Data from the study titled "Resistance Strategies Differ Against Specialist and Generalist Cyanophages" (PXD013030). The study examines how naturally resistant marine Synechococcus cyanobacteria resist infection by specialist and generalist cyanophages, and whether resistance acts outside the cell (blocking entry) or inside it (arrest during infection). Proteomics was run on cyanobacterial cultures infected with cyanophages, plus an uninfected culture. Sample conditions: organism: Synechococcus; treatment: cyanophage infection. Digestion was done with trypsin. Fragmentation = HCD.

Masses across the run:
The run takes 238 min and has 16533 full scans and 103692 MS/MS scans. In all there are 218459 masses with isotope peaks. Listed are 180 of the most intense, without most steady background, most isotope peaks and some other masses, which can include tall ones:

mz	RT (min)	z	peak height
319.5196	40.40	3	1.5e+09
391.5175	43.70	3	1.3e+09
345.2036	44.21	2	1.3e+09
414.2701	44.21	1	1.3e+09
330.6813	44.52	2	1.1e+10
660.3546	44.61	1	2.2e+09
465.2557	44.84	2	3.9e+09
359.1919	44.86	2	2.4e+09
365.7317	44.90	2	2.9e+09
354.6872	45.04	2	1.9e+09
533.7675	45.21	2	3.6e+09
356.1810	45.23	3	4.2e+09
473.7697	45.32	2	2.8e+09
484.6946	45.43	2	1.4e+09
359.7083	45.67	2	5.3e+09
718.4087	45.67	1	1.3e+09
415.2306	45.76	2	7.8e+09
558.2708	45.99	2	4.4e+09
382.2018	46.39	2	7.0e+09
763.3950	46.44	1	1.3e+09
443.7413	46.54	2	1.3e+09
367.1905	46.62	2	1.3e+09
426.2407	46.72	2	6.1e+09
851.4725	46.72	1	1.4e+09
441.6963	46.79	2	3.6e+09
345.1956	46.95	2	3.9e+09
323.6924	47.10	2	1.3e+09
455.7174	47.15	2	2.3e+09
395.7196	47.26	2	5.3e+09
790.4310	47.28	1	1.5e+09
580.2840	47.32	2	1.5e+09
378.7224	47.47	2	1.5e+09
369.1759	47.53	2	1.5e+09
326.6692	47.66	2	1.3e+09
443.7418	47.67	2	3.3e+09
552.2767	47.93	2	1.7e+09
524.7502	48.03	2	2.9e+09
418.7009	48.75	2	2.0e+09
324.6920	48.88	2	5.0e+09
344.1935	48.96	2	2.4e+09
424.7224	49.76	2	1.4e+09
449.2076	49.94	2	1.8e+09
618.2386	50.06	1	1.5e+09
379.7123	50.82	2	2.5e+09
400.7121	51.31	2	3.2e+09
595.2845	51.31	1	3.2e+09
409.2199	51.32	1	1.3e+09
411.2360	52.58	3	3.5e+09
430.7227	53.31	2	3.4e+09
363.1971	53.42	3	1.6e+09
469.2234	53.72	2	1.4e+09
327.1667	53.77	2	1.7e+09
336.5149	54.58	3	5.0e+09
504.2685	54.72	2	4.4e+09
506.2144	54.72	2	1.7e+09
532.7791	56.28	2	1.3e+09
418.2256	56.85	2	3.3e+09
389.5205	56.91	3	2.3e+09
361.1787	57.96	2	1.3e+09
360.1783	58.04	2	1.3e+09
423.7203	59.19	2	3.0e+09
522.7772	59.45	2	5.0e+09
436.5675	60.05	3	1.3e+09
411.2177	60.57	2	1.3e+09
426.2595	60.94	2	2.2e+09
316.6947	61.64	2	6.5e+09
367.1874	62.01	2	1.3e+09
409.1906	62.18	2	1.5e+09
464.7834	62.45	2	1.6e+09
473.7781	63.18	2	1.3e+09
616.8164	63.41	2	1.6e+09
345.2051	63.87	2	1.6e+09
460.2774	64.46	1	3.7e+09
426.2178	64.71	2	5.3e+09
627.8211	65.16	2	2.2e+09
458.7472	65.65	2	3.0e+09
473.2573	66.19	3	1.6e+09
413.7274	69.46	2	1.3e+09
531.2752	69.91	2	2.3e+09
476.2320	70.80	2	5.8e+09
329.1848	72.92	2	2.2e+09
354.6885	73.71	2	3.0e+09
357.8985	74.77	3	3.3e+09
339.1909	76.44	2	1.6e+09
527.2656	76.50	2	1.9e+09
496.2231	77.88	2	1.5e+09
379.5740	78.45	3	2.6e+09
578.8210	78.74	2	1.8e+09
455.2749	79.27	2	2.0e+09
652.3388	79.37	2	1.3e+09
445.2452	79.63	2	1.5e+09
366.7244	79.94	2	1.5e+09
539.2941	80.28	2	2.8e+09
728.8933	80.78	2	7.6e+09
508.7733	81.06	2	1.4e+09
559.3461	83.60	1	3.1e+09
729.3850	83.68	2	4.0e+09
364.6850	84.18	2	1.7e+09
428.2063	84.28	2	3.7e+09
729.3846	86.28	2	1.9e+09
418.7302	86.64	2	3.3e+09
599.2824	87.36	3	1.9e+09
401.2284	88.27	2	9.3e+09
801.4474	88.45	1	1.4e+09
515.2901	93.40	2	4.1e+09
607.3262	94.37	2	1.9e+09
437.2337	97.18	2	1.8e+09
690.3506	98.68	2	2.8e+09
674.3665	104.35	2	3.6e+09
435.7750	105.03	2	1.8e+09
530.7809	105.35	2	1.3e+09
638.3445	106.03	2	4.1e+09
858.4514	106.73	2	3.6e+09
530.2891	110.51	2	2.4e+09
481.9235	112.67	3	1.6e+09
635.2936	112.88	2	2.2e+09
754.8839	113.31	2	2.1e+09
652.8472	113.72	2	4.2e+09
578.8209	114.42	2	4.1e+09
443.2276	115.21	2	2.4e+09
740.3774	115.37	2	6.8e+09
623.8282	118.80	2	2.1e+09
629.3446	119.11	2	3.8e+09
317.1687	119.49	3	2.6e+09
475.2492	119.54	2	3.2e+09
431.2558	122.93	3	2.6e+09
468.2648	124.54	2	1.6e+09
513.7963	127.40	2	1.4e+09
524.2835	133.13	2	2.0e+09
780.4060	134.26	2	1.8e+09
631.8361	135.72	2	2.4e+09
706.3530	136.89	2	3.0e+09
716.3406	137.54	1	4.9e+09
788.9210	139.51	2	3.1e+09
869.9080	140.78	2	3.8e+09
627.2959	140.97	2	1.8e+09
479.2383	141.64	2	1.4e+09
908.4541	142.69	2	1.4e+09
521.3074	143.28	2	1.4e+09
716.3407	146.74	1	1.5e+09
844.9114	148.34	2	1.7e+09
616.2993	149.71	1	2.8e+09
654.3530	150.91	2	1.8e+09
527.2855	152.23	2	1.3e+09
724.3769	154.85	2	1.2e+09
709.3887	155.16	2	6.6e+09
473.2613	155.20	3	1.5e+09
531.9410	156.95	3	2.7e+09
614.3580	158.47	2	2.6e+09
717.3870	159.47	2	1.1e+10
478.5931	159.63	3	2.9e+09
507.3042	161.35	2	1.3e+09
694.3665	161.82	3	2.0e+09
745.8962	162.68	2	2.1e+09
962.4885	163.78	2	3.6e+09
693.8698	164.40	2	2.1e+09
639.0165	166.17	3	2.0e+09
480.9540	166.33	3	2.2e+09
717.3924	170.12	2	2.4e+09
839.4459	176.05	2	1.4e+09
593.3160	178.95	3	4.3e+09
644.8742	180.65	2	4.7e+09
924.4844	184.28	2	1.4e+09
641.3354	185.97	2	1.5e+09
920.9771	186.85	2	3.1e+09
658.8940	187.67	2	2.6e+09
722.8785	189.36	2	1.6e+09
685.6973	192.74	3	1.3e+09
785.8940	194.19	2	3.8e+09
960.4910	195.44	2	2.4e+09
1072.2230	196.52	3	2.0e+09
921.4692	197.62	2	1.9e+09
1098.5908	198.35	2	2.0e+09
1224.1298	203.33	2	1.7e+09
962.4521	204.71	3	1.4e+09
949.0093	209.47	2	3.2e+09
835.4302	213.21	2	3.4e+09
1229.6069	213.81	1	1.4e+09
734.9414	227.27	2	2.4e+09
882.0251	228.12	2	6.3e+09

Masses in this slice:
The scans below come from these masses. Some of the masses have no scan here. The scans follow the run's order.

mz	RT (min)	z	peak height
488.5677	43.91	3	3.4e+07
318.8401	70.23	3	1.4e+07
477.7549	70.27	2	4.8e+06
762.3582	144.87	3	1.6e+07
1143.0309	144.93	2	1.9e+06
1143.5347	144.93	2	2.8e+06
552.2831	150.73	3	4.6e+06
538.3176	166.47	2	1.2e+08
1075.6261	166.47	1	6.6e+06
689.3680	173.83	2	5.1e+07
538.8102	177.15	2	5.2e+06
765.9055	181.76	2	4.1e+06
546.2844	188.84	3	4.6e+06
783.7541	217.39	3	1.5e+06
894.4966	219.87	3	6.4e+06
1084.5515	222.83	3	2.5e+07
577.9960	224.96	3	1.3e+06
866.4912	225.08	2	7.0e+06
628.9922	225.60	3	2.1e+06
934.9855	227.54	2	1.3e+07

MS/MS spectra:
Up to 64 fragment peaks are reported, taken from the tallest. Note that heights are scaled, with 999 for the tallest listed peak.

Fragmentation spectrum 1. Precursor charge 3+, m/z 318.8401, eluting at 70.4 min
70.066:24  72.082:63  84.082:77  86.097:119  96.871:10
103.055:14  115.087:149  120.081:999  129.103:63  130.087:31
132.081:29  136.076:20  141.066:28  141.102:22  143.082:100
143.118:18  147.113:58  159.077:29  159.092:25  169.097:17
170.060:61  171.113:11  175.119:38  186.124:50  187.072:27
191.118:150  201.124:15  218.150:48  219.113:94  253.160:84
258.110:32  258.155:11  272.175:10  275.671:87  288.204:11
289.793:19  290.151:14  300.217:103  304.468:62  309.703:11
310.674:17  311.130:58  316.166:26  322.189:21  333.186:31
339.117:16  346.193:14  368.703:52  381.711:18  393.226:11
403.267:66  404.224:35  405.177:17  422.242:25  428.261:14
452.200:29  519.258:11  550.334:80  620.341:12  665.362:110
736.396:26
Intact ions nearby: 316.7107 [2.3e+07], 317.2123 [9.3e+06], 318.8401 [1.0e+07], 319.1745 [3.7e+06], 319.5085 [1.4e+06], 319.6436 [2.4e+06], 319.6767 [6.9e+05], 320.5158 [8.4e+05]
Candidate: FAADFK[Carbamidomethyl]AK [0.90]
Identified fragments:
120.081 F immonium
191.118 a2
115.087 int(AA-28)
665.362 y5
143.082 int(AA)
219.113 b2
275.671 y4^2
550.334 y4
84.082 K-17 immonium
403.267 y3
129.103 y1-18
147.113 y1
368.703 y6^2
218.150 y2
404.224 y7^2
258.110 int(AAD)
130.087 y1-17
333.186 y5^2
159.077 int(AD-28)
187.072 int(AD)
736.396 y6
405.177 b4
201.124 y2-17
290.151 b3
519.258 int(ADFK[Carbamidomethyl])

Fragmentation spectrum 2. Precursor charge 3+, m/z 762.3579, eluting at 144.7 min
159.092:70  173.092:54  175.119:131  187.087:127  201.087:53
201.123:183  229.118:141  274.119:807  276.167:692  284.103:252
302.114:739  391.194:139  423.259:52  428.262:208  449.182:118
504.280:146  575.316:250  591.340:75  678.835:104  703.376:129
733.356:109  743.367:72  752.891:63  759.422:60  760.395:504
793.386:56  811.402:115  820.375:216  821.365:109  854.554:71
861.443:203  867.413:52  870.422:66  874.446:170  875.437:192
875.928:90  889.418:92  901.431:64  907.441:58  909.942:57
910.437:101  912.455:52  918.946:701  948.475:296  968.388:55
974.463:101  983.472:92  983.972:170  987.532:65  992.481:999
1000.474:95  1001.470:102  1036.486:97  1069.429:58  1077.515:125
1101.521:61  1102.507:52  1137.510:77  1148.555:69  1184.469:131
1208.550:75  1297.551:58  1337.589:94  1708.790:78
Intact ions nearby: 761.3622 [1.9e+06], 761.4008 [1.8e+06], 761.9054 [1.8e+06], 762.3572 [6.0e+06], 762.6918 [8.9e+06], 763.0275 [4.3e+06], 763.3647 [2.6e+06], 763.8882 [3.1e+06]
Candidate: DWFSQRPGYAESTGQAIDTR [0.99]
Identified fragments:
992.481 y18^2
274.119 a2
302.114 b2
918.946 y17^2
276.167 y2
760.395 y7
948.475 y9
284.103 b2-18
575.316 y5
820.375 b6
861.443 y8
875.437 y16^2
201.123 int(ID-28)
983.972 y18-17^2
504.280 y4
229.118 int(ID)
391.194 y3
175.119 y1
703.376 y6
1077.515 y10
449.182 b3
811.402 y15^2
733.356 y14^2
910.437 y17-17^2
1337.589 b11
983.472 y18-18^2
1137.510 b9
1208.550 b10
743.367 y7-17
159.092 W immonium
1148.555 y11
909.942 y17-18^2
173.092 int(AE-28)
201.087 int(AE)

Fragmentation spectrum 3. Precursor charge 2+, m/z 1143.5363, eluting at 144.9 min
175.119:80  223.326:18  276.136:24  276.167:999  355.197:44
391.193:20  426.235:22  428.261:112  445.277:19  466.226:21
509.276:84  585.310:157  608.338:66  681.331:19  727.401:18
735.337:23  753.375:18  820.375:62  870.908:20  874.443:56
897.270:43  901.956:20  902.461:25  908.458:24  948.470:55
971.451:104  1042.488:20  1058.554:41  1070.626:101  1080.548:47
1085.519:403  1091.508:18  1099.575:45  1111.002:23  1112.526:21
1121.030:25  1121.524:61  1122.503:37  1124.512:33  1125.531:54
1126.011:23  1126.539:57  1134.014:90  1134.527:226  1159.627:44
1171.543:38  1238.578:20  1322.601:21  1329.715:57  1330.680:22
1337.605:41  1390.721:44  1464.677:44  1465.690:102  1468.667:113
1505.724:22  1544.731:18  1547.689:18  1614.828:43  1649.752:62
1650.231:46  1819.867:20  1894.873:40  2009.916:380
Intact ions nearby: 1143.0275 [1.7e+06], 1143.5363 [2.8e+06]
Candidate: DWFSQRPGYAESTGQAIDTR at M+1 [0.85]
Identified fragments:
276.167 y2
1085.519 y19^2
2009.916 b18
1134.527 precursor-17^2
1465.690 y14
175.119 y1
820.375 b6
948.470 y9
1337.605 b11
1894.873 b17
1819.867 y17-17
391.193 y3

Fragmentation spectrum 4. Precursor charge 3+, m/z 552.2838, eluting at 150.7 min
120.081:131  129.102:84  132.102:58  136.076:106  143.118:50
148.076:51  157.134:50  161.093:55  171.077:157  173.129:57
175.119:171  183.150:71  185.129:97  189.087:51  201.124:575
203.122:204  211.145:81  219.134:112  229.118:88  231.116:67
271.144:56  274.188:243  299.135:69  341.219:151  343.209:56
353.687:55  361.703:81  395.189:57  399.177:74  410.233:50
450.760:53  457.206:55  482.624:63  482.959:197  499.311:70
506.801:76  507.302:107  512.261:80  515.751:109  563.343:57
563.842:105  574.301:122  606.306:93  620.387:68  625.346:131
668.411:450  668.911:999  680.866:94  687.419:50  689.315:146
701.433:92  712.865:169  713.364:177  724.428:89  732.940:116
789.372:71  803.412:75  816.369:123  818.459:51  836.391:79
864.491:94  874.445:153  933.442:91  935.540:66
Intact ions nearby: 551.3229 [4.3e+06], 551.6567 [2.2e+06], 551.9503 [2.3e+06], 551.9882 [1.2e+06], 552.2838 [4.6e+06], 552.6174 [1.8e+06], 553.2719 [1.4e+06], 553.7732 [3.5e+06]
Candidate: DLGGVM[Oxidation]EAYGEVLKR at M+2 [0.75]
Identified fragments:
201.124 a2
713.364 y13^2 isotope
175.119 y1
712.865 y13^2
136.076 Y immonium
864.491 y7
680.866 y13-64^2
606.306 y10^2
701.433 y6
229.118 b2
935.540 y8

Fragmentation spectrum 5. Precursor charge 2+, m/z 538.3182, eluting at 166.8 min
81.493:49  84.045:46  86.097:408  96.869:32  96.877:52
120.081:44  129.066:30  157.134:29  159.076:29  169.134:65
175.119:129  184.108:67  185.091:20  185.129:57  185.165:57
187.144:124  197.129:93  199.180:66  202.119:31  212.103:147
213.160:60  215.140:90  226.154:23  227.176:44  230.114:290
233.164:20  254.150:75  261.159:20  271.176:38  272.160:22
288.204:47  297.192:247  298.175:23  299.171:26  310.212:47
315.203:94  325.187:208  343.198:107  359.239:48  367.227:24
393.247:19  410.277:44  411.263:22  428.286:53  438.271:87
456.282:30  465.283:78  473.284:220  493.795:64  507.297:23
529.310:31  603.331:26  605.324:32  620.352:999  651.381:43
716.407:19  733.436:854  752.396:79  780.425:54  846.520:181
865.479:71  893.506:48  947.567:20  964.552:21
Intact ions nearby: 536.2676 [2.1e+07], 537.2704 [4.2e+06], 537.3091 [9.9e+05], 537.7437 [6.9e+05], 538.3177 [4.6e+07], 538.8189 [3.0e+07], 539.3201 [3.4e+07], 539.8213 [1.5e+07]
Candidate: AGTLLFNALR [0.99]
Identified fragments:
620.352 y5
733.436 y6
86.097 L/I immonium
230.114 b3
473.284 y4
325.187 b4-18
846.520 y7
212.103 b3-18
175.119 y1
187.144 int(TL-28)
343.198 b4
315.203 a4
197.129 int(TL-18)
215.140 int(TL)
438.271 b5-18
465.283 y8-18^2
254.150 int(GTL-18)
199.180 int(LL-28)
493.795 y9-18^2
185.129 int(AL)
428.286 a5
359.239 y3
288.204 y2
120.081 F immonium
227.176 int(LL)
271.176 y2-17
202.119 a3
529.310 precursor-18^2
129.066 b2
456.282 b5
157.134 int(AL-28)
159.076 int(GT)
603.331 y5-17
299.171 int(NAL)
272.160 int(GTL)
233.164 int(LF-28)
947.567 y8
261.159 int(LF)
716.407 y6-17

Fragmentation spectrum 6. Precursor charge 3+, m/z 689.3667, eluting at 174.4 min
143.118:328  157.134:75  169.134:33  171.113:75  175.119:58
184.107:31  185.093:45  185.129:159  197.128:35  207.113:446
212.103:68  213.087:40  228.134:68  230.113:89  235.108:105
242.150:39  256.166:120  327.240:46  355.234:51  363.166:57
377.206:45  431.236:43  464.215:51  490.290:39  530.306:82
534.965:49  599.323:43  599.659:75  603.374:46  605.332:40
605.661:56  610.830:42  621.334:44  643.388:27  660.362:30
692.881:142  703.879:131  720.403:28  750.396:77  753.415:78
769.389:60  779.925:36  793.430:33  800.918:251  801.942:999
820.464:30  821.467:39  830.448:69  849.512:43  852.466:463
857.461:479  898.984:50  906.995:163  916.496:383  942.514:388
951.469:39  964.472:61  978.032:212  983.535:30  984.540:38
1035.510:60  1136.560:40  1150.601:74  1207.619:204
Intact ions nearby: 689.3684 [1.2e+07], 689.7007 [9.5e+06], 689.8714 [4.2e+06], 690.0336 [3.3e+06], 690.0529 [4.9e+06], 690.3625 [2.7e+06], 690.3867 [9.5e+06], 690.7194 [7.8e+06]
Candidate: SFQTPVSVLRPFNTYGPR [0.99]
Identified fragments:
801.942 y14^2
852.466 y15^2
207.113 a2
916.496 y16^2
703.879 y12^2
235.108 b2
753.415 y13^2
175.119 y1
363.166 b3
464.215 b4
610.830 y10^2
951.469 y8
793.430 y14-17^2
660.362 y11^2

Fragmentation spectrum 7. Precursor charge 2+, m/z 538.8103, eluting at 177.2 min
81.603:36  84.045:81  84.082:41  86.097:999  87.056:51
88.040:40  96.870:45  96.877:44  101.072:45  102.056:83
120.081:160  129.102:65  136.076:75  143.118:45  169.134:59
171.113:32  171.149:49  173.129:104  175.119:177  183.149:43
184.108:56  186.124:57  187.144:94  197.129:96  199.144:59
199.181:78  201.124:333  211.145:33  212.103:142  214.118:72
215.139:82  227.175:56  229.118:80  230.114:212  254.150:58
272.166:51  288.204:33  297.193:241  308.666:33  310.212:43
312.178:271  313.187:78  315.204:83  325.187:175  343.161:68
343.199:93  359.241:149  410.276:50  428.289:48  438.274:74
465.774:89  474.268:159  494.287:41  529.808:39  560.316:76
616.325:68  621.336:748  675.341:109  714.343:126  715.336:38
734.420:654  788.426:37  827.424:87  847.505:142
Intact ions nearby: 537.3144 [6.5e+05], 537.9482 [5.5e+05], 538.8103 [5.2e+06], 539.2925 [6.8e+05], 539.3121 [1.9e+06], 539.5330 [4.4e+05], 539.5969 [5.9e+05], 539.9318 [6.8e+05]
Relative to scan 5, the neutral mass is about 0.98 Da heavier. Shared peaks include that scan's b3, b4, y1, y2 and y3. Moved by the same mass: that scan's y4 to 474.268, y5 to 621.336, y6 to 734.420, y7 to 847.505.
Candidate: AGTLLFN[Deamidated]ALR [0.99]
Identified fragments:
86.097 L/I immonium
621.336 y5
734.420 y6
230.114 b3
175.119 y1
325.187 b4-18
120.081 F immonium
474.268 y4
359.241 y3
212.103 b3-18
847.505 y7
197.129 int(TL-18)
187.144 int(TL-28)
343.199 b4
465.774 y8-18^2
315.204 a4
215.139 int(TL)
199.181 int(LL-28)
438.274 b5-18
227.175 int(LL)
101.072 a2
494.287 y9-18^2
529.808 precursor-18^2
288.204 y2

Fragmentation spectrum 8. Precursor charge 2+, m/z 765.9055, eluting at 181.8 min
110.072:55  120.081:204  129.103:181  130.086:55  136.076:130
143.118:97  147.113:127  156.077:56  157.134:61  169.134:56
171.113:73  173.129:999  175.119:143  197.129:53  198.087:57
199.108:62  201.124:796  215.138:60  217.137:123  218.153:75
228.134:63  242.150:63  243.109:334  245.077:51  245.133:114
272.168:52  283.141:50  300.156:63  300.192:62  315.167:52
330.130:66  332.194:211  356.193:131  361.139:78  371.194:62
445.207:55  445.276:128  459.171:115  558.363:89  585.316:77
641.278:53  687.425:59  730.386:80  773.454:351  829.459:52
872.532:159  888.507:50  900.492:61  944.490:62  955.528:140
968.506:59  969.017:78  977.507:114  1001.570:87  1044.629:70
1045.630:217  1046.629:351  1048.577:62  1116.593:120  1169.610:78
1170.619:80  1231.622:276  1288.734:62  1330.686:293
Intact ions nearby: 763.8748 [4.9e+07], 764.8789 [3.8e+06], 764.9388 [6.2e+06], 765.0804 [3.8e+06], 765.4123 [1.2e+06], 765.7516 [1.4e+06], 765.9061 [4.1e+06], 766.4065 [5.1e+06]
Candidate: TVVDDEVSQLLNAK [0.99]
Identified fragments:
173.129 a2
201.124 b2
773.454 y7
1330.686 y12
1231.622 y11
332.194 y3
129.103 y1-18
872.532 y8
445.276 y4
147.113 y1
1116.593 y10
459.171 int(VDDE)
558.363 y5
1001.570 y9
218.153 y2
330.130 int(VDD)
242.150 int(QL)
228.134 int(LN)
300.192 b3
130.086 y1-17
641.278 b6-18
315.167 y3-17
245.077 int(DE)

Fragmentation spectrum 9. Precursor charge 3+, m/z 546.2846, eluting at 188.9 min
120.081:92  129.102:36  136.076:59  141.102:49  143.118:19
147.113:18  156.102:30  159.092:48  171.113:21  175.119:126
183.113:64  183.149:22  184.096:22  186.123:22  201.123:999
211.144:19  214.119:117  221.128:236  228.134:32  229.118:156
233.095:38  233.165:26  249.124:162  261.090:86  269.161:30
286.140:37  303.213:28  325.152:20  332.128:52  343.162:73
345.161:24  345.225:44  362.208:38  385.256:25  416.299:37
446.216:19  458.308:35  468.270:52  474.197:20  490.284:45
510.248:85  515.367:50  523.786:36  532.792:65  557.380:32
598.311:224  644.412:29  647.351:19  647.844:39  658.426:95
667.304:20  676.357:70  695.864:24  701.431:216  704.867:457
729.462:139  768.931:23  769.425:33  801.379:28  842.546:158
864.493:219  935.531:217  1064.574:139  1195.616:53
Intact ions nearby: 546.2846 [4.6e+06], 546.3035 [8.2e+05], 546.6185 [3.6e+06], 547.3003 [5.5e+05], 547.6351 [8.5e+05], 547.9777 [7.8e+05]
Candidate: DLGGVMEAYGEVLKR [0.99]
Identified fragments:
201.123 a2
704.867 y13^2
598.311 y10^2
864.493 y7
935.531 y8
701.431 y6
229.118 b2
1064.574 y9
175.119 y1
214.119 int(GGV)
261.090 int(ME)
343.162 b4
676.357 y12^2
532.792 y9^2
136.076 Y immonium
1195.616 y10
468.270 y8^2
332.128 int(MEA)
515.367 y4
647.844 y11^2
233.095 int(ME-28)
416.299 y3
286.140 b3
523.786 y9-18^2
228.134 int(LGG)
644.412 y5
303.213 y2
345.161 int(GGVM)
695.864 y13-18^2
171.113 int(LG)
325.152 b4-18
143.118 int(LG-28)
Probably mixed in: TFLATVLAVR, 2+, precursor 545.83. Ions: b2 249.124, y3 345.225, b3 362.208, y4 458.308, y5 557.380, y6 658.426, y7 729.462, y8 842.546

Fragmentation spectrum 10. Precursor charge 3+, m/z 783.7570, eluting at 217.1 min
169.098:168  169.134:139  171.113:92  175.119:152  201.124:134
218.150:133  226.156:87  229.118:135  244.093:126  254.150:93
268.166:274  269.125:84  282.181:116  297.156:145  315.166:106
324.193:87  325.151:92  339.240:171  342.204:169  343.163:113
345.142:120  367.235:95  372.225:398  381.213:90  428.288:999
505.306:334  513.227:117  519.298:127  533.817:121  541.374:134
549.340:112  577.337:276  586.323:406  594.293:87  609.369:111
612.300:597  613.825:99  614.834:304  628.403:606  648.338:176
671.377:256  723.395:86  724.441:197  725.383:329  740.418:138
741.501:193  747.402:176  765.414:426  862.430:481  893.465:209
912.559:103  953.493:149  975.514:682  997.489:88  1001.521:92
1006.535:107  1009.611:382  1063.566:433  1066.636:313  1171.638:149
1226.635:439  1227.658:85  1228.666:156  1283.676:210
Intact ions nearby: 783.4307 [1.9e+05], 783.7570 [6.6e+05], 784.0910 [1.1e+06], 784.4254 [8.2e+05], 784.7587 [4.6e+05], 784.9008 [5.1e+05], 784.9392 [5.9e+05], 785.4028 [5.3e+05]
Candidate: AASDPAVILDLGC[Carbamidomethyl]GPGNISLPLAK [0.99]
Identified fragments:
428.288 y4
628.403 y6
612.300 b7
1009.611 y10
505.306 y10^2
725.383 b8
1066.636 y11
268.166 int(PAV)
1283.676 y13
741.501 y7
747.402 y15-18^2
342.204 int(ILD)
169.098 int(PA)
953.493 b10
297.156 int(NIS-18)
229.118 int(LD)
201.124 y2-17
541.374 y5
218.150 y2
533.817 y11^2
345.142 b4
513.227 b6
282.181 int(PLA)
315.166 int(NIS)
912.559 y9
613.825 y12^2
171.113 int(AV)
594.293 b7-18
269.125 int(PGN)

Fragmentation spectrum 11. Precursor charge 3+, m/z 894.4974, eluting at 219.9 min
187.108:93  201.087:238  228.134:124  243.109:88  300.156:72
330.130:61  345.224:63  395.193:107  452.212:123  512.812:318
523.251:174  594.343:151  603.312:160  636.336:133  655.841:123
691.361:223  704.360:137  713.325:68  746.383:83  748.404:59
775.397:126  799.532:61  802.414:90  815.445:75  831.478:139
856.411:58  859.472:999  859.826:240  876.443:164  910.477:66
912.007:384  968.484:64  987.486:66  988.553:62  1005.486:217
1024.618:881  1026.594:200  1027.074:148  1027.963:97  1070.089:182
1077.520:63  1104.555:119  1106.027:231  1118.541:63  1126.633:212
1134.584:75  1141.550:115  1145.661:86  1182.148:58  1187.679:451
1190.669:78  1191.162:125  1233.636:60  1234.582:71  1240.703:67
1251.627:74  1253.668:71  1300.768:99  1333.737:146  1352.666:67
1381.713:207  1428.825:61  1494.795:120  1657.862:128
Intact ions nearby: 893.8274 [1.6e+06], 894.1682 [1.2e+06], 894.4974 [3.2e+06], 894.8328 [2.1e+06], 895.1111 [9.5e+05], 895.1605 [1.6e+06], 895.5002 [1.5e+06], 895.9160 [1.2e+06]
Candidate: DRYPLTIPPAEGAIYPQEVLLAVR [0.90]
Identified fragments:
859.472 b7
1024.618 y9
1187.679 y10
912.007 y17^2
512.812 y9^2
201.087 int(AE)
691.361 b13^2
1381.713 b13
523.251 int(PPAEGA)
594.343 y10^2
831.478 a7
1657.862 b15
655.841 b12^2
452.212 int(PPAEG)
1494.795 b14
395.193 int(PPAE)
1300.768 y11
746.383 b6
345.224 y3
1428.825 y13

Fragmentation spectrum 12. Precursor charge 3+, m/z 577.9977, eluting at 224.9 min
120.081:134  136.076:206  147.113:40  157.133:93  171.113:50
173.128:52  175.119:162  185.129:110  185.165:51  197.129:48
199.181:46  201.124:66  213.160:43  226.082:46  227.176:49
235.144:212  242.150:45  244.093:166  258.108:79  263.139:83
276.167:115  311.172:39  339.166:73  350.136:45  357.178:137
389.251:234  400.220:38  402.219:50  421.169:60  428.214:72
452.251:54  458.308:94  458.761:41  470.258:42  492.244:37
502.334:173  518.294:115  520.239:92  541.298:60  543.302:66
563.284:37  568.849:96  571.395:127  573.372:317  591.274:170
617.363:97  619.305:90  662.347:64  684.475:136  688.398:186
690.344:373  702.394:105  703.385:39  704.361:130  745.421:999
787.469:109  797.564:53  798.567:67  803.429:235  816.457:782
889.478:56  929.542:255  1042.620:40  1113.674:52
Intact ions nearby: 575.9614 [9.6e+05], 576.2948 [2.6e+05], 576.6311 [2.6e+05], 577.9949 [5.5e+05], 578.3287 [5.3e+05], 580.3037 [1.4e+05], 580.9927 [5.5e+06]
Candidate: VYGEAVAILAGDALLTR [0.90]
Identified fragments:
745.421 y7
816.457 y8
690.344 b7
573.372 y5
929.542 y9
803.429 b8
389.251 y3
235.144 a2
136.076 Y immonium
688.398 y6
502.334 y4
244.093 int(AGD)
175.119 y1
357.178 int(GEAV)
276.167 y2
185.129 int(AI)
157.133 int(AI-28)
520.239 b5
619.305 b6
263.139 b2
258.108 int(GEA)
662.347 a7
421.169 int(YGEA)
171.113 int(AV)
227.176 int(IL)
199.181 int(IL-28)
242.150 int(AVA)
350.136 int(YGE)
1042.620 y10
400.220 y8-17^2
492.244 a5

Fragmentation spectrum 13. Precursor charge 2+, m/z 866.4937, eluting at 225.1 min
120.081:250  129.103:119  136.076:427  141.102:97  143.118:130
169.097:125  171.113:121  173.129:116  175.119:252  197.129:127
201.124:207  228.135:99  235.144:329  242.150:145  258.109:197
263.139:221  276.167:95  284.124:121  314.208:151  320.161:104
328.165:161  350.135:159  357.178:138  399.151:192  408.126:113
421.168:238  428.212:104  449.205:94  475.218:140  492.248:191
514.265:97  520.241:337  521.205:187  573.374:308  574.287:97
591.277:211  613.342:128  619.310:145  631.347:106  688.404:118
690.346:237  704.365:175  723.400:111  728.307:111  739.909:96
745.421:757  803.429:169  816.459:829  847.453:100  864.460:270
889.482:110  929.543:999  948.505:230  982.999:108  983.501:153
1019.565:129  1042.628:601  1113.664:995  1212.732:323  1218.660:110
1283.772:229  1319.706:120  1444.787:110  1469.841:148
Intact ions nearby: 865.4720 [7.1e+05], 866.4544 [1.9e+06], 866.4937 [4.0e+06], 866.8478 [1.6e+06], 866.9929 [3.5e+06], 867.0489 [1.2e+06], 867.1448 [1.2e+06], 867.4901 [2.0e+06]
Same neutral mass as scan 12, in a different charge state and at about the same time. The peaks in common include that scan's y1, y2, y5, y6, y7, y8, y9 and y10.
Candidate: VYGEAVAILAGDALLTR [0.90]
Identified fragments:
929.543 y9
1113.664 y11
816.459 y8
745.421 y7
1042.628 y10
136.076 Y immonium
520.241 b5
235.144 a2
1212.732 y12
573.374 y5
175.119 y1
690.346 b7
1283.772 y13
263.139 b2
258.109 int(GEA)
492.248 a5
803.429 b8
350.135 int(YGE)
1469.841 y15
242.150 int(AVA)
619.310 b6
357.178 int(GEAV)
143.118 int(AV-28)
171.113 int(AV)
688.404 y6
320.161 b3
276.167 y2
449.205 b4

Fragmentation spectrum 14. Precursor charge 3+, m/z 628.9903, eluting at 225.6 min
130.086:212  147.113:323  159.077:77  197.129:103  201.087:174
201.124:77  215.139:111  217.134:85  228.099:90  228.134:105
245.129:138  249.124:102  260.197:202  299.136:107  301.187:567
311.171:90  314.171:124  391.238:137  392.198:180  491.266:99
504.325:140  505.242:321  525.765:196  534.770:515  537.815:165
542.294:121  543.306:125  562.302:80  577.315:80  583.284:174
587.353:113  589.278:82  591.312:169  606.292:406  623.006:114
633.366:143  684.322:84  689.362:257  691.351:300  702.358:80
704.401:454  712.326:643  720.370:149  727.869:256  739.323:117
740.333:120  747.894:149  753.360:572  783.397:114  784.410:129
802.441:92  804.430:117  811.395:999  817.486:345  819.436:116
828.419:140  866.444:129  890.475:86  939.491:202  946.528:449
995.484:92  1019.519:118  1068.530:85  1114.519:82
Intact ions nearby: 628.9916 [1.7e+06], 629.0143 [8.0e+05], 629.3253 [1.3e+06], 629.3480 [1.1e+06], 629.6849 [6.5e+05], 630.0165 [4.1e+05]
Candidate: LSQPFFVAEIFTGM[Oxidation]PGK [0.99]
Identified fragments:
753.360 y7
301.187 y3
606.292 y6
147.113 y1
505.242 y5
689.362 y7-64
130.086 y1-17
392.198 int(PFF)
720.370 b6
866.444 y8
314.171 int(AEI)
542.294 y6-64
1019.519 b9
819.436 b7
491.266 int(PFFV)
995.484 y9
802.441 y8-64
311.171 b3-18
890.475 b8
702.358 b6-18
562.302 int(PFFVA)
201.124 b2

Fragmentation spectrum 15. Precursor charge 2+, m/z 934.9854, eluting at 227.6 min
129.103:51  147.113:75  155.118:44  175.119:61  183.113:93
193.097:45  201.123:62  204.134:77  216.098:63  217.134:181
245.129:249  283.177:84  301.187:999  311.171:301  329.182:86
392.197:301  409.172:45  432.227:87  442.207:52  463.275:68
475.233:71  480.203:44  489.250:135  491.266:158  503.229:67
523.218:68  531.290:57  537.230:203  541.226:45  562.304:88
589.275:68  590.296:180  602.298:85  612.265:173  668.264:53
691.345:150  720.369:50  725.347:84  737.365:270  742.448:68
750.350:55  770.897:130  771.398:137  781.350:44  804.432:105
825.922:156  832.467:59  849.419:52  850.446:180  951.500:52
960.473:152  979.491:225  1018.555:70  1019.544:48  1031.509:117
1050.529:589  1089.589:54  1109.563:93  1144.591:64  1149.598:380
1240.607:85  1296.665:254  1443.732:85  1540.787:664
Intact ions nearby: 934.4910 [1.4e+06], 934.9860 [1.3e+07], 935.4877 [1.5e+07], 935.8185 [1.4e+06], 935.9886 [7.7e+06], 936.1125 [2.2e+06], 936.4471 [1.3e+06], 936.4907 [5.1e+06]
Relative to scan 14, this peptide measures about 15.99 Da lighter. The peaks in common include that scan's b2, b6, y1 and y3. Shifted by that mass: scan 14's y5 to 489.250, y6 to 590.296, y7 to 737.365, y8 to 850.446, y9 to 979.491.
Candidate: LSQPFFVAEIFTGMPGK [0.99]
Identified fragments:
301.187 y3
1540.787 y14
1050.529 y10
1149.598 y11
392.197 int(PFF)
311.171 b3-18
737.365 y7
1296.665 y12
245.129 int(PF)
979.491 y9
217.134 int(PF-28)
850.446 y8
590.296 y6
491.266 int(PFFV)
825.922 y15-18^2
691.345 int(PFFVAE)
771.398 y14^2 isotope
489.250 y5
770.897 y14^2
183.113 b2-18
562.304 int(PFFVA)
432.227 y4
329.182 b3
1443.732 y13
283.177 y3-18
204.134 y2
147.113 y1
216.098 int(SQ)
201.123 b2
129.103 y1-18
720.369 b6

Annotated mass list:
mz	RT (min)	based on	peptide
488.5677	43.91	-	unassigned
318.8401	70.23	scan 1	FAADFK[Carbamidomethyl]AK
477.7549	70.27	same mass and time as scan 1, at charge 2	FAADFK[Carbamidomethyl]AK
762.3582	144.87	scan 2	DWFSQRPGYAESTGQAIDTR
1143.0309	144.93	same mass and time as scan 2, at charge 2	DWFSQRPGYAESTGQAIDTR
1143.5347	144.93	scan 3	DWFSQRPGYAESTGQAIDTR at M+1
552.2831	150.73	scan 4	DLGGVM[Oxidation]EAYGEVLKR at M+2 (uncertain)
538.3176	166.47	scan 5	AGTLLFNALR
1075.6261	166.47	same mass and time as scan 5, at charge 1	AGTLLFNALR
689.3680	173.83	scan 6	SFQTPVSVLRPFNTYGPR
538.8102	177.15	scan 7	AGTLLFN[Deamidated]ALR
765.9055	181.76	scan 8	TVVDDEVSQLLNAK
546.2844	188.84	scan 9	DLGGVMEAYGEVLKR
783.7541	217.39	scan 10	AASDPAVILDLGC[Carbamidomethyl]GPGNISLPLAK
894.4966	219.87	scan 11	DRYPLTIPPAEGAIYPQEVLLAVR
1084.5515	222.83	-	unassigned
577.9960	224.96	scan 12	VYGEAVAILAGDALLTR
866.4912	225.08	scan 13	VYGEAVAILAGDALLTR
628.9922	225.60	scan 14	LSQPFFVAEIFTGM[Oxidation]PGK
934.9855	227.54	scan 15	LSQPFFVAEIFTGMPGK